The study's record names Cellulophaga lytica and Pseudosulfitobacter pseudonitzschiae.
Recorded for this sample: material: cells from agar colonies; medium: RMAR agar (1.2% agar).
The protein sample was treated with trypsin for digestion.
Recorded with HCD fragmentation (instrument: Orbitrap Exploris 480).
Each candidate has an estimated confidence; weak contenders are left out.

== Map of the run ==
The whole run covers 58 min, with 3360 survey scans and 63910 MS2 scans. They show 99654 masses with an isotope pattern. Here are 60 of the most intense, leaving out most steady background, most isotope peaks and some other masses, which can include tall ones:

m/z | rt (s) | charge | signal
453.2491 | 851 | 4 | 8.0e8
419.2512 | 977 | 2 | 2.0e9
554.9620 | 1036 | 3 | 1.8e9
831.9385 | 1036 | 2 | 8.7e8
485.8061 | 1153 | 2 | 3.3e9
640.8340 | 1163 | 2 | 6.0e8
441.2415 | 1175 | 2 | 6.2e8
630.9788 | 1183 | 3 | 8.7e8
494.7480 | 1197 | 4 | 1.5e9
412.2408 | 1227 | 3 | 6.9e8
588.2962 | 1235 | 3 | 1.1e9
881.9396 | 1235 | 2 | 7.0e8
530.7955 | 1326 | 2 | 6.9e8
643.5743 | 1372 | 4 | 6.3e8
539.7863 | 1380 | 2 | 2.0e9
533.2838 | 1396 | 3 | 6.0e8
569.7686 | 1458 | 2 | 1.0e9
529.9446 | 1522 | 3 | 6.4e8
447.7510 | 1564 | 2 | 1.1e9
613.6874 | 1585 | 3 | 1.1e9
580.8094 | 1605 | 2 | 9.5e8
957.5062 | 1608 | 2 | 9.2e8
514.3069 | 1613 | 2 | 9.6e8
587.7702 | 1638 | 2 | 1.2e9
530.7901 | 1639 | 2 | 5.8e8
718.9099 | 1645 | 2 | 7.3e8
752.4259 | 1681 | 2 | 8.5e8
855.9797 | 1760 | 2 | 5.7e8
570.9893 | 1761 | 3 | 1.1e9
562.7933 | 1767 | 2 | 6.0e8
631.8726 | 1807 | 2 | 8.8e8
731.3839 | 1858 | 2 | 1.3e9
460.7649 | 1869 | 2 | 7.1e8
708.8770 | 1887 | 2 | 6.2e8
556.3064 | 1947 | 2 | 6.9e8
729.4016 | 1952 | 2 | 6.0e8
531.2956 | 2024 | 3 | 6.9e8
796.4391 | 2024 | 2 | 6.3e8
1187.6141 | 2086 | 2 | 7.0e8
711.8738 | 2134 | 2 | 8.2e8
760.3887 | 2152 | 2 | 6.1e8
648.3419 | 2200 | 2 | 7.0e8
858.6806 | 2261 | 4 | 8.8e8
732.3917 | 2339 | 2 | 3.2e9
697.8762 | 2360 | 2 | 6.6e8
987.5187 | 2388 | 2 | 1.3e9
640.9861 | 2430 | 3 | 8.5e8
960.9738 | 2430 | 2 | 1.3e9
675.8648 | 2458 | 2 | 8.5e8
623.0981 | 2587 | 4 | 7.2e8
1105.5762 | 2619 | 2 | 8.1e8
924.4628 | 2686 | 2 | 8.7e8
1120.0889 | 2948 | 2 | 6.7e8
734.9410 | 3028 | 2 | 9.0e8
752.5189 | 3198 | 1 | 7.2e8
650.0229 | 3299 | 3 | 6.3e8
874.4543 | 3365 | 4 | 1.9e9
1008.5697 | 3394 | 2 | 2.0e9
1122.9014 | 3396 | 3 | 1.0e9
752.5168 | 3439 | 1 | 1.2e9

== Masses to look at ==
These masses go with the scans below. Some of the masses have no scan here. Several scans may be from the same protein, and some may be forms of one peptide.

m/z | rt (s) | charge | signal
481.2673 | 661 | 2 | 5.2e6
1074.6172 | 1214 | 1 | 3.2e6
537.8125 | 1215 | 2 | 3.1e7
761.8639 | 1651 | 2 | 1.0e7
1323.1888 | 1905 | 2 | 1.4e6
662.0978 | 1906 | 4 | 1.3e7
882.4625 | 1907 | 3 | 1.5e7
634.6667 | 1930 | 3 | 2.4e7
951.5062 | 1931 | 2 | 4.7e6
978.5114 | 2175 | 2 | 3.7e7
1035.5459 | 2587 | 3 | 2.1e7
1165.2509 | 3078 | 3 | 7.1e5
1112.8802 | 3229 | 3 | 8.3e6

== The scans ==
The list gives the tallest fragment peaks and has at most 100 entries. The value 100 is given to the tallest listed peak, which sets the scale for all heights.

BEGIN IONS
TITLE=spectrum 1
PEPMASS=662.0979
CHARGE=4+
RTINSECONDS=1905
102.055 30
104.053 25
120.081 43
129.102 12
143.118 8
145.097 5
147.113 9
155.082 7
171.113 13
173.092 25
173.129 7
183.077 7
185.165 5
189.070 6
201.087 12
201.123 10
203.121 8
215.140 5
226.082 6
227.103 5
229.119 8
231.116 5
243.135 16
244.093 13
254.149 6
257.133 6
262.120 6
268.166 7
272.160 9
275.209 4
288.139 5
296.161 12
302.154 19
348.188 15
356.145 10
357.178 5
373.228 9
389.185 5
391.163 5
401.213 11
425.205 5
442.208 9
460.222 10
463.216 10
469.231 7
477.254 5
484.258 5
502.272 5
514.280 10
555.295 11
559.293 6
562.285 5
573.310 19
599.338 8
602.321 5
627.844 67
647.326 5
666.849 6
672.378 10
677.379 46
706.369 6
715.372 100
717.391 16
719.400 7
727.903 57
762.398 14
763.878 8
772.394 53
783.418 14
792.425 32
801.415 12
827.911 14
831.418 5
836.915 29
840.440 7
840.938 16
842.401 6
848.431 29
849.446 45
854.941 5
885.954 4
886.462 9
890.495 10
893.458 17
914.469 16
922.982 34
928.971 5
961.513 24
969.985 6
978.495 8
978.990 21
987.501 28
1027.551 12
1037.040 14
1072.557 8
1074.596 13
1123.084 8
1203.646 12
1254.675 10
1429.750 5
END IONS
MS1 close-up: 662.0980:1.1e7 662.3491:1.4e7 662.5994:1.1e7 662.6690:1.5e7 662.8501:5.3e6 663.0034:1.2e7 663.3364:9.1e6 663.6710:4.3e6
Best match: IGMVTAVEFNETVGGIHKVTVDNSK, probability 99%
From: Thioredoxin reductase (Celly_2496, F0RI32)
Ions assigned: 102.06 = imm(E), 104.05 = imm(M), 120.08 = imm(F), 129.10 = y1-H2O, 143.12 = a2, 145.10 = internal-TA-CO, 147.11 = y1, 155.08 = internal-TA-H2O, 171.11 = b2, 173.09 = internal-TA, 173.13 = internal-VT-CO, 189.07 = internal-GM, 201.12 = internal-VT, 203.12 = internal-MV-CO, 226.08 = internal-NE-H2O, 229.12 = internal-VE, 231.12 = internal-MV, 244.09 = internal-NE, 254.15 = internal-VTA-H2O, 262.12 = internal-FN, 272.16 = internal-VTA, 288.14 = internal-GMV, 302.15 = b3, 348.19 = y3, 389.19 = internal-GMVT, 391.16 = internal-EFN, 463.22 = y4, 484.26 = b5-H2O, 502.27 = b5, 514.28 = y9^2+, 555.30 = b6-H2O, 562.29 = y5, 573.31 = b6, 599.34 = y11^2+, 627.84 = y12^2+, 672.38 = b7, 677.38 = y13^2+, 715.37 = y20^3+, 727.90 = y14^2+, 762.40 = y7, 783.42 = b8-H2O, 792.43 = y15^2+, 801.42 = b8, 840.44 = y16-H2O^2+, 840.94 = y16-NH3^2+, 849.45 = y16^2+, 890.50 = y8, 914.47 = y17-NH3^2+, 922.98 = y17^2+, 978.50 = y18-H2O^2+, 978.99 = y18-NH3^2+, 987.50 = y18^2+, 1027.55 = y9, 1037.04 = y19^2+, 1072.56 = y20^2+, 1123.08 = y21^2+, 1254.68 = y12
Further peaks fit a co-eluting peptide: EALENPEELLMNNDVKK (3+), giving 201.09 = b2, 275.21 = y2, 717.39 = y6, 848.43 = y7, 961.51 = y8, 1074.60 = y9, 1203.65 = y10

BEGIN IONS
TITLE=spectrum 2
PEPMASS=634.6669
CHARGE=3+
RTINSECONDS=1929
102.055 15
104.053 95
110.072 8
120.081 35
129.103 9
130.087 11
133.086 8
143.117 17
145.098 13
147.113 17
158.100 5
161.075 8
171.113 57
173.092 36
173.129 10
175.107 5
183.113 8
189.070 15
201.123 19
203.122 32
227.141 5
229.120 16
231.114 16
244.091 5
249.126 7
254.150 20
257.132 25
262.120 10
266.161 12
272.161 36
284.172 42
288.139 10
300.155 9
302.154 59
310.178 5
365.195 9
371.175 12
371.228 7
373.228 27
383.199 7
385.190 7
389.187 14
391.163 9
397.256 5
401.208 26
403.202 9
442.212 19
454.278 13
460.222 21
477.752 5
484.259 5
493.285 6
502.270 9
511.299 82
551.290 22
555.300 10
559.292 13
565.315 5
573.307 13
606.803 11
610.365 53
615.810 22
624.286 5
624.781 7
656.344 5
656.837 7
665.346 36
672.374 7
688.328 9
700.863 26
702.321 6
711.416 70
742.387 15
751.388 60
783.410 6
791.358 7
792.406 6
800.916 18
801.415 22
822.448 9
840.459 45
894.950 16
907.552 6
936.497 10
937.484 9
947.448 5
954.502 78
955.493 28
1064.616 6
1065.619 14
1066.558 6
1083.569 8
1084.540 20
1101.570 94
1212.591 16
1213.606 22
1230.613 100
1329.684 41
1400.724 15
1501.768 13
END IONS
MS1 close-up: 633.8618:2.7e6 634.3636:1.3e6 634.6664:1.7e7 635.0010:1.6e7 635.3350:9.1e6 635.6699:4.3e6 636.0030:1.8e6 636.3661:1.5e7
Against scan 1, the neutral mass is about 743.38 Da lighter. The peaks in common include that scan's b2, b3, b5, b6, b7, b8 and y1. Moved by the same mass, divided by the ion's charge: scan 1's y9 to 284.17 (y2 here), y12 to 511.30 (y5 here), y16^2+ to 477.75 (y9^2+ here), y17^2+ to 551.29 (y10^2+ here), y18^2+ to 615.81 (y11^2+ here).
Best match: IGMVTAVEFNETVGGIHK, probability 99%
From: Thioredoxin reductase (Celly_2496, F0RI32)
Ions assigned: 102.06 = imm(E), 104.05 = imm(M), 110.07 = imm(H), 120.08 = imm(F), 129.10 = y1-H2O, 130.09 = y1-NH3, 143.12 = a2, 145.10 = internal-TA-CO, 147.11 = y1, 161.08 = internal-GM-CO, 171.11 = b2, 173.09 = internal-TA, 173.13 = internal-VT-CO, 183.11 = internal-VT-H2O, 189.07 = internal-GM, 201.12 = internal-VT, 229.12 = internal-VE, 244.09 = internal-NE, 254.15 = internal-VTA-H2O, 262.12 = internal-FN, 266.16 = y2-H2O, 272.16 = internal-VTA, 284.17 = y2, 288.14 = internal-GMV, 300.16 = internal-AVE, 302.15 = b3, 365.20 = internal-GGIH, 371.23 = internal-VTAV, 389.19 = internal-GMVT, 391.16 = internal-EFN, 397.26 = y3, 403.20 = internal-MVTA, 454.28 = y4, 477.75 = y9^2+, 484.26 = b5-H2O, 502.27 = b5, 511.30 = y5, 551.29 = y10^2+, 555.30 = b6-H2O, 573.31 = b6, 606.80 = y11-H2O^2+, 610.37 = y6, 615.81 = y11^2+, 656.34 = y12-H2O^2+, 656.84 = y12-NH3^2+, 665.35 = y12^2+, 672.37 = b7, 700.86 = y13^2+, 711.42 = y7, 742.39 = y14-H2O^2+, 751.39 = y14^2+, 783.41 = b8-H2O, 792.41 = y15-NH3^2+, 800.92 = y15^2+, 801.42 = b8, 822.45 = y8-H2O, 840.46 = y8, 894.95 = y17^2+, 936.50 = y9-H2O, 954.50 = y9, 1083.57 = y10-H2O, 1084.54 = y10-NH3, 1101.57 = y10, 1212.59 = y11-H2O, 1230.61 = y11, 1329.68 = y12, 1400.72 = y13, 1501.77 = y14

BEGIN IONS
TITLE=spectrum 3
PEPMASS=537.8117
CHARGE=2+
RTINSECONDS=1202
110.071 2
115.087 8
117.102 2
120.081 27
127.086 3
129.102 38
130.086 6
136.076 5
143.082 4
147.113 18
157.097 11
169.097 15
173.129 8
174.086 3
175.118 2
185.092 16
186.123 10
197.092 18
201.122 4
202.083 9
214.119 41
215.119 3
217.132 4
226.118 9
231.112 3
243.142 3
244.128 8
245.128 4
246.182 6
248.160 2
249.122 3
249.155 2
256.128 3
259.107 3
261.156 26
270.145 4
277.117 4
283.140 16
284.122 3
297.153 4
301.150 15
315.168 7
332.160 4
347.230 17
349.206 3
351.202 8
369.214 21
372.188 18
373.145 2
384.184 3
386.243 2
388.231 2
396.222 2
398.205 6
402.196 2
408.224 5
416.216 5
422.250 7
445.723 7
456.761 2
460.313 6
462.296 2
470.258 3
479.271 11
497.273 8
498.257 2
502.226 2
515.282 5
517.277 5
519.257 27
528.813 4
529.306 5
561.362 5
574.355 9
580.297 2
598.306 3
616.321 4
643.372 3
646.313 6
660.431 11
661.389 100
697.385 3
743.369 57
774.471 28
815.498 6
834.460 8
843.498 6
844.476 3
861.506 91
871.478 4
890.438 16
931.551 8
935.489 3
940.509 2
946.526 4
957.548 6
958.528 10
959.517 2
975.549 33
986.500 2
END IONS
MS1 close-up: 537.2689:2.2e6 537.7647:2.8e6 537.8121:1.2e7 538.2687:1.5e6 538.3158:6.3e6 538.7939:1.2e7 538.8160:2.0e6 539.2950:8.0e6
Best match: VNSISNITVK, probability 99%
From: Thioredoxin reductase (Celly_2496, F0RI32)
Ions assigned: 129.10 = y1-H2O, 130.09 = y1-NH3, 147.11 = y1, 173.13 = internal-SI-CO, 174.09 = internal-NS-CO, 186.12 = a2, 197.09 = b2-NH3, 201.12 = internal-SI, 202.08 = internal-NS, 214.12 = b2, 215.12 = b2 13C, 246.18 = y2, 283.14 = b3-H2O, 284.12 = b3-NH3, 297.15 = internal-NSI-H2O, 301.15 = b3, 315.17 = internal-NSI, 347.23 = y3, 396.22 = b4-H2O, 402.20 = internal-NSIS, 416.22 = internal-SNIT, 422.25 = y8-H2O^2+, 460.31 = y4, 479.27 = y9-H2O^2+, 574.36 = y5, 643.37 = y6-H2O, 661.39 = y6, 774.47 = y7, 843.50 = y8-H2O, 844.48 = y8-NH3, 861.51 = y8, 958.53 = y9-NH3, 975.55 = y9
Further peaks fit a co-eluting peptide: SPFPEEVNR (2+), giving 175.12 = y1, 185.09 = b2, 332.16 = b3, 388.23 = y3, 517.28 = y4, 646.31 = y5, 743.37 = y6, 890.44 = y7

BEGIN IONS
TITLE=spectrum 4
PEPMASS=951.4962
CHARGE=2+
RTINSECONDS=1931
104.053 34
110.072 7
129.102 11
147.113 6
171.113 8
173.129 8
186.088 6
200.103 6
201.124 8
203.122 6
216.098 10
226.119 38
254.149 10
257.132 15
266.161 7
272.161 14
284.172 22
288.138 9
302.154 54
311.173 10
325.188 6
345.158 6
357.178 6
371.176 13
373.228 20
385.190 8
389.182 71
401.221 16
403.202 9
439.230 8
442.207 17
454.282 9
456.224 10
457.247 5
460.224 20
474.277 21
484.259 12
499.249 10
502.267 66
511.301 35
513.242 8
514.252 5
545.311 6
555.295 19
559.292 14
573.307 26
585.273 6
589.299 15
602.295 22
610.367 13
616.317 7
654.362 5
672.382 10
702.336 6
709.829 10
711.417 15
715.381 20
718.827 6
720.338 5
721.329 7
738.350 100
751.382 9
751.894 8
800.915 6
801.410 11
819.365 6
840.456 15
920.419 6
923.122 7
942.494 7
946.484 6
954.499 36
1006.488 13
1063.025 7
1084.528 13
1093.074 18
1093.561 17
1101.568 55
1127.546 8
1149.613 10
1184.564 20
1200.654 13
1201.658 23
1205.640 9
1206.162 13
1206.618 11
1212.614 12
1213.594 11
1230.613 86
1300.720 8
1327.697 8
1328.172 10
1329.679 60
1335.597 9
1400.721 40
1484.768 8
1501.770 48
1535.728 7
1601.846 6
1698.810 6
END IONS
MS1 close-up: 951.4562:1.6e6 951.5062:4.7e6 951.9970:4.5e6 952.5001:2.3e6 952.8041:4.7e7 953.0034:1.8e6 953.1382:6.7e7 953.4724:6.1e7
The same neutral mass as scan 2, at another charge and at about the same time. Shared peaks include scan 2's y9, y10, y11, y12, y13, y14, y14^2+ and y15^2+.
Best match: IGMVTAVEFNETVGGIHK, probability 99%
From: Thioredoxin reductase (Celly_2496, F0RI32)
Ions assigned: 104.05 = imm(M), 110.07 = imm(H), 129.10 = y1-H2O, 147.11 = y1, 171.11 = b2, 173.13 = internal-VT-CO, 201.12 = internal-VT, 254.15 = internal-VTA-H2O, 266.16 = y2-H2O, 272.16 = internal-VTA, 284.17 = y2, 288.14 = internal-GMV, 302.15 = b3, 373.23 = a4, 401.22 = b4, 403.20 = internal-MVTA, 454.28 = y4, 474.28 = a5, 484.26 = b5-H2O, 502.27 = b5, 511.30 = y5, 545.31 = a6, 555.30 = b6-H2O, 573.31 = b6, 610.37 = y6, 654.36 = b7-H2O, 672.38 = b7, 711.42 = y7, 751.38 = y14^2+, 800.92 = y15^2+, 801.41 = b8, 840.46 = y8, 942.49 = p-H2O^2+, 954.50 = y9, 1084.53 = y10-NH3, 1101.57 = y10, 1212.61 = y11-H2O, 1213.59 = y11-NH3, 1230.61 = y11, 1329.68 = y12, 1400.72 = y13, 1501.77 = y14

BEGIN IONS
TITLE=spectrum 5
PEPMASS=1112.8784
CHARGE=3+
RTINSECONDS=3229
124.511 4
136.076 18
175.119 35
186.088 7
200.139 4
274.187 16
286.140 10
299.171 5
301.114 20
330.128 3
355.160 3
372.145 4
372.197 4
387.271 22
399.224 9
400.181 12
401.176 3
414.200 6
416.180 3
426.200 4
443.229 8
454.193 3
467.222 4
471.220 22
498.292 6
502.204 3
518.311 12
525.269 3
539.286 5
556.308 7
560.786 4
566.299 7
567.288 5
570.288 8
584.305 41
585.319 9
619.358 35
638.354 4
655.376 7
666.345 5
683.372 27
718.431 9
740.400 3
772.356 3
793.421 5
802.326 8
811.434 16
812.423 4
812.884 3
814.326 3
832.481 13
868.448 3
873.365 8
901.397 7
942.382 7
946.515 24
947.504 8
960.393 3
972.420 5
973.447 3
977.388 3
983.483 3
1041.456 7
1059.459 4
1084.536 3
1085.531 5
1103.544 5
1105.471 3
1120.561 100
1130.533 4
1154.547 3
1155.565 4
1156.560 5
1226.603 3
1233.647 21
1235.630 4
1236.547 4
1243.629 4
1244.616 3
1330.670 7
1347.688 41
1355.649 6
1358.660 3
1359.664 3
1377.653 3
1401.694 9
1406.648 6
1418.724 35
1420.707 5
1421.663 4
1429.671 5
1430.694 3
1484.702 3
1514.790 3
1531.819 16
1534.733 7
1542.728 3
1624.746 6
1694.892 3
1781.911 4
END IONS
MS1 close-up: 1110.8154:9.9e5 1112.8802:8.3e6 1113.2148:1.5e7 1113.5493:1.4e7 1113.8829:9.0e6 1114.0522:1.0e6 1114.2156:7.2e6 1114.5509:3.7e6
Best match: GQDVAIVGAGDTAAEEASYLANIC[+71.0371]NNVTMLVR, probability 90%
From: Thioredoxin reductase (Celly_2496, F0RI32)
Ions assigned: 136.08 = imm(Y), 175.12 = y1, 186.09 = b2, 274.19 = y2, 286.14 = internal-DVA, 299.17 = internal-LAN, 301.11 = b3, 330.13 = internal-AEE, 387.27 = y3, 399.22 = internal-DVAI, 400.18 = b4, 414.20 = internal-QDVA, 454.19 = b5-NH3, 471.22 = b5, 518.31 = y4, 556.31 = a6, 560.79 = y9^2+, 566.30 = b6-H2O, 584.31 = b6, 619.36 = y5, 655.38 = a7, 666.35 = b7-NH3, 683.37 = b7, 718.43 = y6, 740.40 = b8, 793.42 = b9-H2O, 811.43 = b9, 832.48 = y7, 868.45 = b10, 946.52 = y8, 983.48 = b11, 1084.54 = b12, 1103.54 = y9-NH3, 1120.56 = y9, 1155.57 = b13, 1156.56 = b13 13C, 1226.60 = b14, 1233.65 = y10, 1330.67 = y11-NH3, 1347.69 = y11, 1355.65 = b15, 1401.69 = y12-NH3, 1418.72 = y12, 1484.70 = b16, 1514.79 = y13-NH3, 1531.82 = y13, 1624.75 = b18-H2O, 1694.89 = y14, 1781.91 = y15

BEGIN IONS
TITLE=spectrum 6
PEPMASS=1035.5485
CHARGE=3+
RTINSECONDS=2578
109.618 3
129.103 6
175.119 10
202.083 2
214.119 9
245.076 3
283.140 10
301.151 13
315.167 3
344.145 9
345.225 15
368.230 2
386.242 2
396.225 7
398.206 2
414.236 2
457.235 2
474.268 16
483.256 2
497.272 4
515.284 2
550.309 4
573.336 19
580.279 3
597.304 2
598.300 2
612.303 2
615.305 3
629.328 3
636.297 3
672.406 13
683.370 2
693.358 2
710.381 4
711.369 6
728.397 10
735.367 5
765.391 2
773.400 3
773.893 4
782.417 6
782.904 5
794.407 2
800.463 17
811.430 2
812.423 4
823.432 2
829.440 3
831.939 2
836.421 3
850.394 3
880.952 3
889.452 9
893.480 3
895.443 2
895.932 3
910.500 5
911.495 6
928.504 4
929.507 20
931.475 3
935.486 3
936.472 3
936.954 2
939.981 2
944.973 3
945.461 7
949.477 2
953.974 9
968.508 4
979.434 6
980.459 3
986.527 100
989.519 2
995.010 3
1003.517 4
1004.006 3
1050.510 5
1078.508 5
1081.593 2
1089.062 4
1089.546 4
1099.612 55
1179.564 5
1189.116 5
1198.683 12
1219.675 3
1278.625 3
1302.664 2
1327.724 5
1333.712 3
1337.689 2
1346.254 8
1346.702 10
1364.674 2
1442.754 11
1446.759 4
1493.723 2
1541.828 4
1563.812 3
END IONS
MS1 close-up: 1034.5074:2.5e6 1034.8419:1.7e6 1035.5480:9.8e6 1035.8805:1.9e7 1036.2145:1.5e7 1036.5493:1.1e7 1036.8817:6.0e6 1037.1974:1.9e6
Best match: VNSISNITVKYNTEVDEVLGEQVVEGLR, probability 99%
From: Thioredoxin reductase (Celly_2496, F0RI32)
Ions assigned: 175.12 = y1, 202.08 = internal-NS, 214.12 = b2, 245.08 = internal-DE, 283.14 = b3-H2O, 301.15 = b3, 315.17 = internal-NSI, 344.15 = internal-EVD, 345.23 = y3, 386.24 = a4, 396.23 = b4-H2O, 414.24 = b4, 474.27 = y4, 483.26 = b5-H2O, 550.31 = y10^2+, 573.34 = y5, 597.30 = b6-H2O, 615.31 = b6, 672.41 = y6, 710.38 = b7-H2O, 711.37 = b7-NH3, 728.40 = b7, 773.40 = b14-H2O^2+, 773.89 = b14-NH3^2+, 800.46 = y7, 811.43 = b8-H2O, 812.42 = b8-NH3, 823.43 = b15-NH3^2+, 829.44 = b8, 831.94 = b15^2+, 889.45 = b16^2+, 910.50 = b9-H2O, 928.50 = b9, 929.51 = y8, 944.97 = b17-H2O^2+, 945.46 = b17-NH3^2+, 953.97 = b17^2+, 986.53 = y9, 1003.52 = b18^2+, 1081.59 = y10-H2O, 1089.06 = y19^2+, 1099.61 = y10, 1189.12 = y21^2+, 1198.68 = y11, 1219.68 = b11, 1327.72 = y12, 1333.71 = b12, 1337.69 = y24-NH3^2+, 1442.75 = y13, 1541.83 = y14, 1563.81 = b14

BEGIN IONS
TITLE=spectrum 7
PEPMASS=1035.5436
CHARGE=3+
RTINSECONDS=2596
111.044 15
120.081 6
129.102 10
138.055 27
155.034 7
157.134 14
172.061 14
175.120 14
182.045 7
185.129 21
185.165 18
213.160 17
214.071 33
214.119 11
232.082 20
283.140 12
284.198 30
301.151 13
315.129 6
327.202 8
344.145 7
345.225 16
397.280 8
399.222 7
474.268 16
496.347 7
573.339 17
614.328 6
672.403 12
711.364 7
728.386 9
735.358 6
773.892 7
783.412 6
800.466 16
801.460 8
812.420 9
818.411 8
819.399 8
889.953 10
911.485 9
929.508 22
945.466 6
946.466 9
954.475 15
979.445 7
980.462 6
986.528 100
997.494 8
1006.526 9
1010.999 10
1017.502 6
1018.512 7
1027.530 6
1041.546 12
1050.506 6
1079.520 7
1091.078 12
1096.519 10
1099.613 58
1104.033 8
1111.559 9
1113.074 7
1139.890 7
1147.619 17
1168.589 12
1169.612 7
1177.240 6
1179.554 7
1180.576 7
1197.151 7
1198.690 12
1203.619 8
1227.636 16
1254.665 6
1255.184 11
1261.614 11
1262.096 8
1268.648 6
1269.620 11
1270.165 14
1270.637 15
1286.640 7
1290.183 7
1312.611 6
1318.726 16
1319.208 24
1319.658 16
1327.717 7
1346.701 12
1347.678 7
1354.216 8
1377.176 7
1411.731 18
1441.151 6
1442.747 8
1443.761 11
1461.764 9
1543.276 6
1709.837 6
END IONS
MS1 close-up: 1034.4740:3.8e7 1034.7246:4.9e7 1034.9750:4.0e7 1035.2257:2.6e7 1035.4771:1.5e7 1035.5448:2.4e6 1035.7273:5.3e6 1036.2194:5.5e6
The same precursor as scan 6 and at about the same time. The peaks in common include scan 6's y6, y7, y8, y9, y10, y11, y12 and y13.
Best match: VNSISNITVKYNTEVDEVLGEQVVEGLR, probability 99%
From: Thioredoxin reductase (Celly_2496, F0RI32)
Ions assigned: 175.12 = y1, 214.12 = b2, 283.14 = b3-H2O, 301.15 = b3, 315.13 = internal-GEQ, 327.20 = internal-QVV, 344.15 = internal-EVD, 345.23 = y3, 399.22 = internal-EVLG, 474.27 = y4, 573.34 = y5, 672.40 = y6, 711.36 = b7-NH3, 728.39 = b7, 773.89 = b14-NH3^2+, 800.47 = y7, 812.42 = b8-NH3, 911.49 = b9-NH3, 929.51 = y8, 945.47 = b17-NH3^2+, 986.53 = y9, 1099.61 = y10, 1198.69 = y11, 1327.72 = y12, 1442.75 = y13, 1443.76 = y13 13C

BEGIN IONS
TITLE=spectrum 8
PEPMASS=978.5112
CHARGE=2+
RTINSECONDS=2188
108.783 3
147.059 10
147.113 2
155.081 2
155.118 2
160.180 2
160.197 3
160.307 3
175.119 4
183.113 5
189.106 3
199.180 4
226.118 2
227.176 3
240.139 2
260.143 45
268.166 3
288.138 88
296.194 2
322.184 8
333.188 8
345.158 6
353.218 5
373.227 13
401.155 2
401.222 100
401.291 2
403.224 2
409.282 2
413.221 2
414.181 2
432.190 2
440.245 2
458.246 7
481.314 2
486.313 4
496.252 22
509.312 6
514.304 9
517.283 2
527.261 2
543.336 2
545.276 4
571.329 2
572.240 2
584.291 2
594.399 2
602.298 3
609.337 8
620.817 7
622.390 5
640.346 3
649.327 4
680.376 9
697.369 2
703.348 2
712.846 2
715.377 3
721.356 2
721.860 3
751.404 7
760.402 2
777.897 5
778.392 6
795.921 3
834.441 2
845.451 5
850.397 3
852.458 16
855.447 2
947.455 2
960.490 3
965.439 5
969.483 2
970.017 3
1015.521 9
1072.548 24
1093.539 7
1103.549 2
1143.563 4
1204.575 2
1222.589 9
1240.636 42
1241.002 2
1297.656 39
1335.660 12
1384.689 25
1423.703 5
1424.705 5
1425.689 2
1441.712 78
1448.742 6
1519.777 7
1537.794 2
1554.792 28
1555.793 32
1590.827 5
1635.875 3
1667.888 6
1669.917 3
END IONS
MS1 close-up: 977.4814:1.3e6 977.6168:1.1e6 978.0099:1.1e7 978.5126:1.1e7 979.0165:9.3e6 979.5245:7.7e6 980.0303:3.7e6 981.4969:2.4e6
Best match: C[+71.0371]LIIGSGPAGYTAAIYASR at M+1, probability 90%
From: Thioredoxin reductase (Celly_2496, F0RI32)
Ions assigned: 147.06 = a1, 155.08 = internal-GP, 175.12 = y1, 199.18 = internal-LI-CO, 226.12 = internal-GPA, 227.18 = internal-LI, 260.14 = a2, 288.14 = b2, 333.19 = y3, 373.23 = a3, 401.22 = b3, 486.31 = a4, 496.25 = y4, 514.30 = b4, 543.34 = a5, 571.33 = b5, 609.34 = y5, 620.82 = y12^2+, 640.35 = b6-H2O, 649.33 = y13^2+, 680.38 = y6, 697.37 = b7-H2O, 712.85 = y15-NH3^2+, 715.38 = b7, 721.36 = y15^2+, 721.86 = y15^2+ 13C, 751.40 = y7, 777.90 = y16^2+, 778.39 = y16^2+ 13C, 834.44 = y17^2+, 852.46 = y8, 969.48 = p-NH3^2+, 1015.52 = y9, 1072.55 = y10, 1103.55 = b11, 1143.56 = y11, 1240.64 = y12, 1297.66 = y13, 1384.69 = y14, 1423.70 = y15-H2O, 1424.71 = y15-H2O 13C, 1441.71 = y15, 1554.79 = y16, 1555.79 = y16 13C, 1667.89 = y17

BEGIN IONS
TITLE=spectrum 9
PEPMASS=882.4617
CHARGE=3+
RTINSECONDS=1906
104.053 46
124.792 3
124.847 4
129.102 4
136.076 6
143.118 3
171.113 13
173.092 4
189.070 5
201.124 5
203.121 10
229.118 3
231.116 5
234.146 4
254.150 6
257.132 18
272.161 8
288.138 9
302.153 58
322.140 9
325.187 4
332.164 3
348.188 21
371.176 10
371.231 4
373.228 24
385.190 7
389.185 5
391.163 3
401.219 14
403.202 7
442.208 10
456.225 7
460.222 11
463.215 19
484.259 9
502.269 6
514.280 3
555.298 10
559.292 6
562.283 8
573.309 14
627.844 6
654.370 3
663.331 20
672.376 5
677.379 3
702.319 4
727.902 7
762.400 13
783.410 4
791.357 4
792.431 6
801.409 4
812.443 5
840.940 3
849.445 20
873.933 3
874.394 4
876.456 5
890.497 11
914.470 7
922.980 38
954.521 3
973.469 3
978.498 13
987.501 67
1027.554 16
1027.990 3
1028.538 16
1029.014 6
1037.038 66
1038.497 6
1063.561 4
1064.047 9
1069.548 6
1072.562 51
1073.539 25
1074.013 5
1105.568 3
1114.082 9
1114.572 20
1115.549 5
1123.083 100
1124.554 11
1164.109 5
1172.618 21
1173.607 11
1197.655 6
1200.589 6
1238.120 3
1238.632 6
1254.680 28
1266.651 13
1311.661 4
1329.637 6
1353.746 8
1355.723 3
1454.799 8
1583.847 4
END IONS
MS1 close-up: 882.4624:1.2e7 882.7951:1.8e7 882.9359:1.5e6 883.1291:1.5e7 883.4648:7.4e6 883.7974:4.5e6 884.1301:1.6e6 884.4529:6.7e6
Same neutral mass as scan 1, in a different charge state and at about the same time. The peaks in common include that scan's y14^2+, y15^2+, y16^2+, y17^2+, y18^2+, y19^2+, y20^2+ and y21^2+.
Best match: IGMVTAVEFNETVGGIHKVTVDNSK, probability 99%
From: Thioredoxin reductase (Celly_2496, F0RI32)
Ions assigned: 104.05 = imm(M), 129.10 = y1-H2O, 143.12 = a2, 171.11 = b2, 173.09 = internal-TA, 189.07 = internal-GM, 201.12 = internal-VT, 203.12 = internal-MV-CO, 229.12 = internal-VE, 231.12 = internal-MV, 234.15 = y2, 254.15 = internal-VTA-H2O, 272.16 = internal-VTA, 288.14 = internal-GMV, 302.15 = b3, 332.16 = internal-MVT, 348.19 = y3, 371.23 = internal-VTAV, 373.23 = a4, 389.19 = internal-GMVT, 391.16 = internal-EFN, 401.22 = b4, 403.20 = internal-MVTA, 463.22 = y4, 484.26 = b5-H2O, 502.27 = b5, 514.28 = y9^2+, 555.30 = b6-H2O, 562.28 = y5, 573.31 = b6, 627.84 = y12^2+, 654.37 = b7-H2O, 663.33 = y6, 672.38 = b7, 677.38 = y13^2+, 727.90 = y14^2+, 762.40 = y7, 783.41 = b8-H2O, 792.43 = y15^2+, 849.45 = y16^2+, 876.46 = p-H2O^3+, 890.50 = y8, 914.47 = y17-NH3^2+, 922.98 = y17^2+, 978.50 = y18-H2O^2+, 987.50 = y18^2+, 1027.55 = y9, 1037.04 = y19^2+, 1064.05 = y20-NH3^2+, 1072.56 = y20^2+, 1114.08 = y21-H2O^2+, 1114.57 = y21-NH3^2+, 1123.08 = y21^2+, 1164.11 = y22-NH3^2+, 1172.62 = y22^2+, 1197.66 = y11, 1254.68 = y12, 1266.65 = y24^2+, 1353.75 = y13, 1454.80 = y14, 1583.85 = y15
Further peaks fit a co-eluting peptide: SAYIEMDAAGGMIIGHK (2+), giving 322.14 = b3, 812.44 = y8, 954.52 = y10, 1069.55 = y11, 1200.59 = y12, 1329.64 = y13

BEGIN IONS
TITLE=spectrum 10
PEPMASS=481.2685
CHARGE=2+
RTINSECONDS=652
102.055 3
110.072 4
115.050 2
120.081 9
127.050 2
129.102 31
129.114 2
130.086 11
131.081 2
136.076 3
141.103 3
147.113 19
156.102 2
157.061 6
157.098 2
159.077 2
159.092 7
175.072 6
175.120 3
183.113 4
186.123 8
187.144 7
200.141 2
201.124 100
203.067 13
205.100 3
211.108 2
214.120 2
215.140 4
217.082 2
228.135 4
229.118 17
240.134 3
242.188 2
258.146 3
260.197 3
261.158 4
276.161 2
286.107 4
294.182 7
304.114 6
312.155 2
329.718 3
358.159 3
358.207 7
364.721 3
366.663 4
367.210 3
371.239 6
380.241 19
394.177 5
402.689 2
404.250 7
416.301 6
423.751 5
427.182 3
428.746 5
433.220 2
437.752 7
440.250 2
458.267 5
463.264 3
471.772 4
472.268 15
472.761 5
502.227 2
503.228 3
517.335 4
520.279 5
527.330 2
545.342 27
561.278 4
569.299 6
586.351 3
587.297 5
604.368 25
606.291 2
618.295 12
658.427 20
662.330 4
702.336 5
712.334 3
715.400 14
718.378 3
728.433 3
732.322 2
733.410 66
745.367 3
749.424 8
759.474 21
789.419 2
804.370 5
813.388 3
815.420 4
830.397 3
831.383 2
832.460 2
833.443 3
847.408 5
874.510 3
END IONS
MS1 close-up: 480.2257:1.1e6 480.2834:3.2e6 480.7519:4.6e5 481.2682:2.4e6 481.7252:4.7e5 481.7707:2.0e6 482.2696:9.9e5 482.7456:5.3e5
Best match: SDTIERIK, probability 99%
From: Thioredoxin reductase (Celly_2496, F0RI32)
Ions assigned: 102.06 = imm(E), 129.10 = y1-H2O, 129.11 = imm(R), 130.09 = y1-NH3, 147.11 = y1, 175.07 = a2, 203.07 = b2, 242.19 = y2-H2O, 260.20 = y2, 286.11 = b3-H2O, 304.11 = b3, 329.72 = y5^2+, 371.24 = y6-H2O^2+, 380.24 = y6^2+, 416.30 = y3, 428.75 = y7-H2O^2+, 437.75 = y7^2+, 472.27 = p-H2O^2+, 472.76 = p-NH3^2+, 527.33 = y4-H2O, 545.34 = y4, 658.43 = y5, 702.34 = b6, 759.47 = y6, 815.42 = b7, 874.51 = y7
Further peaks fit a co-eluting peptide: DIESLKEK (2+), giving 229.12 = b2, 358.16 = b3, 404.25 = y3, 517.34 = y4, 604.37 = y5, 733.41 = y6

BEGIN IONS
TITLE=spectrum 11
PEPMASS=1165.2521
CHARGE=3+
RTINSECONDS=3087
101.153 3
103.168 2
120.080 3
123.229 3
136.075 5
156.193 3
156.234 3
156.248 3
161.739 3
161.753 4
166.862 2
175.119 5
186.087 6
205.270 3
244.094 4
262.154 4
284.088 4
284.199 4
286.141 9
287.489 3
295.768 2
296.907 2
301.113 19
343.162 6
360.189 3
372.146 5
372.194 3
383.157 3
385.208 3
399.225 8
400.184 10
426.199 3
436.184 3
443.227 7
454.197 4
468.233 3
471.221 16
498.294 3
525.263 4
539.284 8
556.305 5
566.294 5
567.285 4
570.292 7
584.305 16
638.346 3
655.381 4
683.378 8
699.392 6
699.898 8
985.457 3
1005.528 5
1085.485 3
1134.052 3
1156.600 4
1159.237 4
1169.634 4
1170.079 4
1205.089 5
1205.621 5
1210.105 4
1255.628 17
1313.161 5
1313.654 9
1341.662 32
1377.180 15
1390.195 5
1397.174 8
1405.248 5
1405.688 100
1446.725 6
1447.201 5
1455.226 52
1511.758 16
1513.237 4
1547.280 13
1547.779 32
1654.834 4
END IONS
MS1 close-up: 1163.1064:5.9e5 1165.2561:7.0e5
Best match: GQDVAIVGAGDTAAEEASYLANIC[+71.0371]NNVTMLVRR at M+1, probability 90%
From: Thioredoxin reductase (Celly_2496, F0RI32)
Ions assigned: 136.08 = imm(Y), 175.12 = y1, 186.09 = b2, 244.09 = internal-QD, 284.09 = b3-NH3, 284.20 = internal-VAI, 286.14 = internal-DVA, 301.11 = b3, 343.16 = internal-QDV, 383.16 = b4-NH3, 399.23 = internal-DVAI, 400.18 = b4, 443.23 = a5, 454.20 = b5-NH3, 471.22 = b5, 566.29 = b6-H2O, 567.29 = b6-NH3, 584.31 = b6, 655.38 = a7, 683.38 = b7, 1134.05 = y19^2+, 1159.24 = p-NH3^3+, 1205.09 = y21^2+, 1255.63 = y22^2+, 1313.16 = y23^2+, 1313.65 = y23^2+ 13C, 1341.66 = y24^2+, 1377.18 = y25^2+, 1397.17 = y26-NH3^2+, 1405.69 = y26^2+, 1446.73 = y27-NH3^2+, 1455.23 = y27^2+, 1511.76 = y28^2+, 1547.28 = y29^2+, 1547.78 = y29^2+ 13C

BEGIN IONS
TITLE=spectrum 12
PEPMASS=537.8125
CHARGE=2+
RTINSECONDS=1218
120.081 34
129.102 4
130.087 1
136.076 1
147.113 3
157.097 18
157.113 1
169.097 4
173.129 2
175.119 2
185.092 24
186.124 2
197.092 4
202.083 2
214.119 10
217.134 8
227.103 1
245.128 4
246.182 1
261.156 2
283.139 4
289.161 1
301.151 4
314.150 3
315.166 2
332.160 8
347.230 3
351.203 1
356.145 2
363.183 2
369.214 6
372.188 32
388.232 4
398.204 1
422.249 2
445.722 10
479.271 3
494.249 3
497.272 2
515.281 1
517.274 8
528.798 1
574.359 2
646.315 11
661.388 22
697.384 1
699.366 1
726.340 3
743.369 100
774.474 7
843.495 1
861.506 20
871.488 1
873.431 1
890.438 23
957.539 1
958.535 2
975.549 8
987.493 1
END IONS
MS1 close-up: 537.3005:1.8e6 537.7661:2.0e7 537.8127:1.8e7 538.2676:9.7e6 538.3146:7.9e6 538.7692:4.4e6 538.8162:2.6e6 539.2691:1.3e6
Same precursor as scan 3 and at about the same time. Recurring here: that scan's y1, y2, y3, y5, y6, y7, y8 and y9.
Best match: VNSISNITVK, probability 99%
From: Thioredoxin reductase (Celly_2496, F0RI32)
Ions assigned: 129.10 = y1-H2O, 130.09 = y1-NH3, 147.11 = y1, 186.12 = a2, 197.09 = b2-NH3, 214.12 = b2, 246.18 = y2, 283.14 = b3-H2O, 301.15 = b3, 315.17 = internal-NSI, 347.23 = y3, 422.25 = y8-H2O^2+, 479.27 = y9-H2O^2+, 574.36 = y5, 661.39 = y6, 774.47 = y7, 843.50 = y8-H2O, 861.51 = y8, 957.54 = y9-H2O, 975.55 = y9
Further peaks fit a co-eluting peptide: SPFPEEVNR (2+), giving 175.12 = y1, 185.09 = b2, 289.16 = y2, 332.16 = b3, 388.23 = y3, 517.27 = y4, 646.32 = y5, 743.37 = y6, 890.44 = y7, 987.49 = y8

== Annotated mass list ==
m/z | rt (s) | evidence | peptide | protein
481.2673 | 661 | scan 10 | SDTIERIK | Thioredoxin reductase (F0RI32)
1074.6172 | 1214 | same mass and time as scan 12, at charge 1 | VNSISNITVK | Thioredoxin reductase (F0RI32)
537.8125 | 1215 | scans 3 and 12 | VNSISNITVK | Thioredoxin reductase (F0RI32)
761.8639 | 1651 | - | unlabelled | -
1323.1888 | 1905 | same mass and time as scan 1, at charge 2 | IGMVTAVEFNETVGGIHKVTVDNSK | Thioredoxin reductase (F0RI32)
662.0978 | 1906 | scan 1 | IGMVTAVEFNETVGGIHKVTVDNSK | Thioredoxin reductase (F0RI32)
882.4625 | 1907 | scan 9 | IGMVTAVEFNETVGGIHKVTVDNSK | Thioredoxin reductase (F0RI32)
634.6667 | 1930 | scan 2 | IGMVTAVEFNETVGGIHK | Thioredoxin reductase (F0RI32)
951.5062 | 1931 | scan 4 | IGMVTAVEFNETVGGIHK | Thioredoxin reductase (F0RI32)
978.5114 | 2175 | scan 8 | C[+71.0371]LIIGSGPAGYTAAIYASR at M+1 | Thioredoxin reductase (F0RI32)
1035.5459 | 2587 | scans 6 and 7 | VNSISNITVKYNTEVDEVLGEQVVEGLR | Thioredoxin reductase (F0RI32)
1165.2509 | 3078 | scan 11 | GQDVAIVGAGDTAAEEASYLANIC[+71.0371]NNVTMLVRR at M+1 | Thioredoxin reductase (F0RI32)
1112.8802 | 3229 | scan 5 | GQDVAIVGAGDTAAEEASYLANIC[+71.0371]NNVTMLVR | Thioredoxin reductase (F0RI32)

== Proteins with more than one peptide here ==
- Scans 1, 2, 3, 4, 5, 6, 7, 8, 9, 10, 11 and 12: 8 peptides of Thioredoxin reductase (Celly_2496, F0RI32). These scans cover residues 2-28, 83-107, 151-183 and 196-223 of its 319 residues.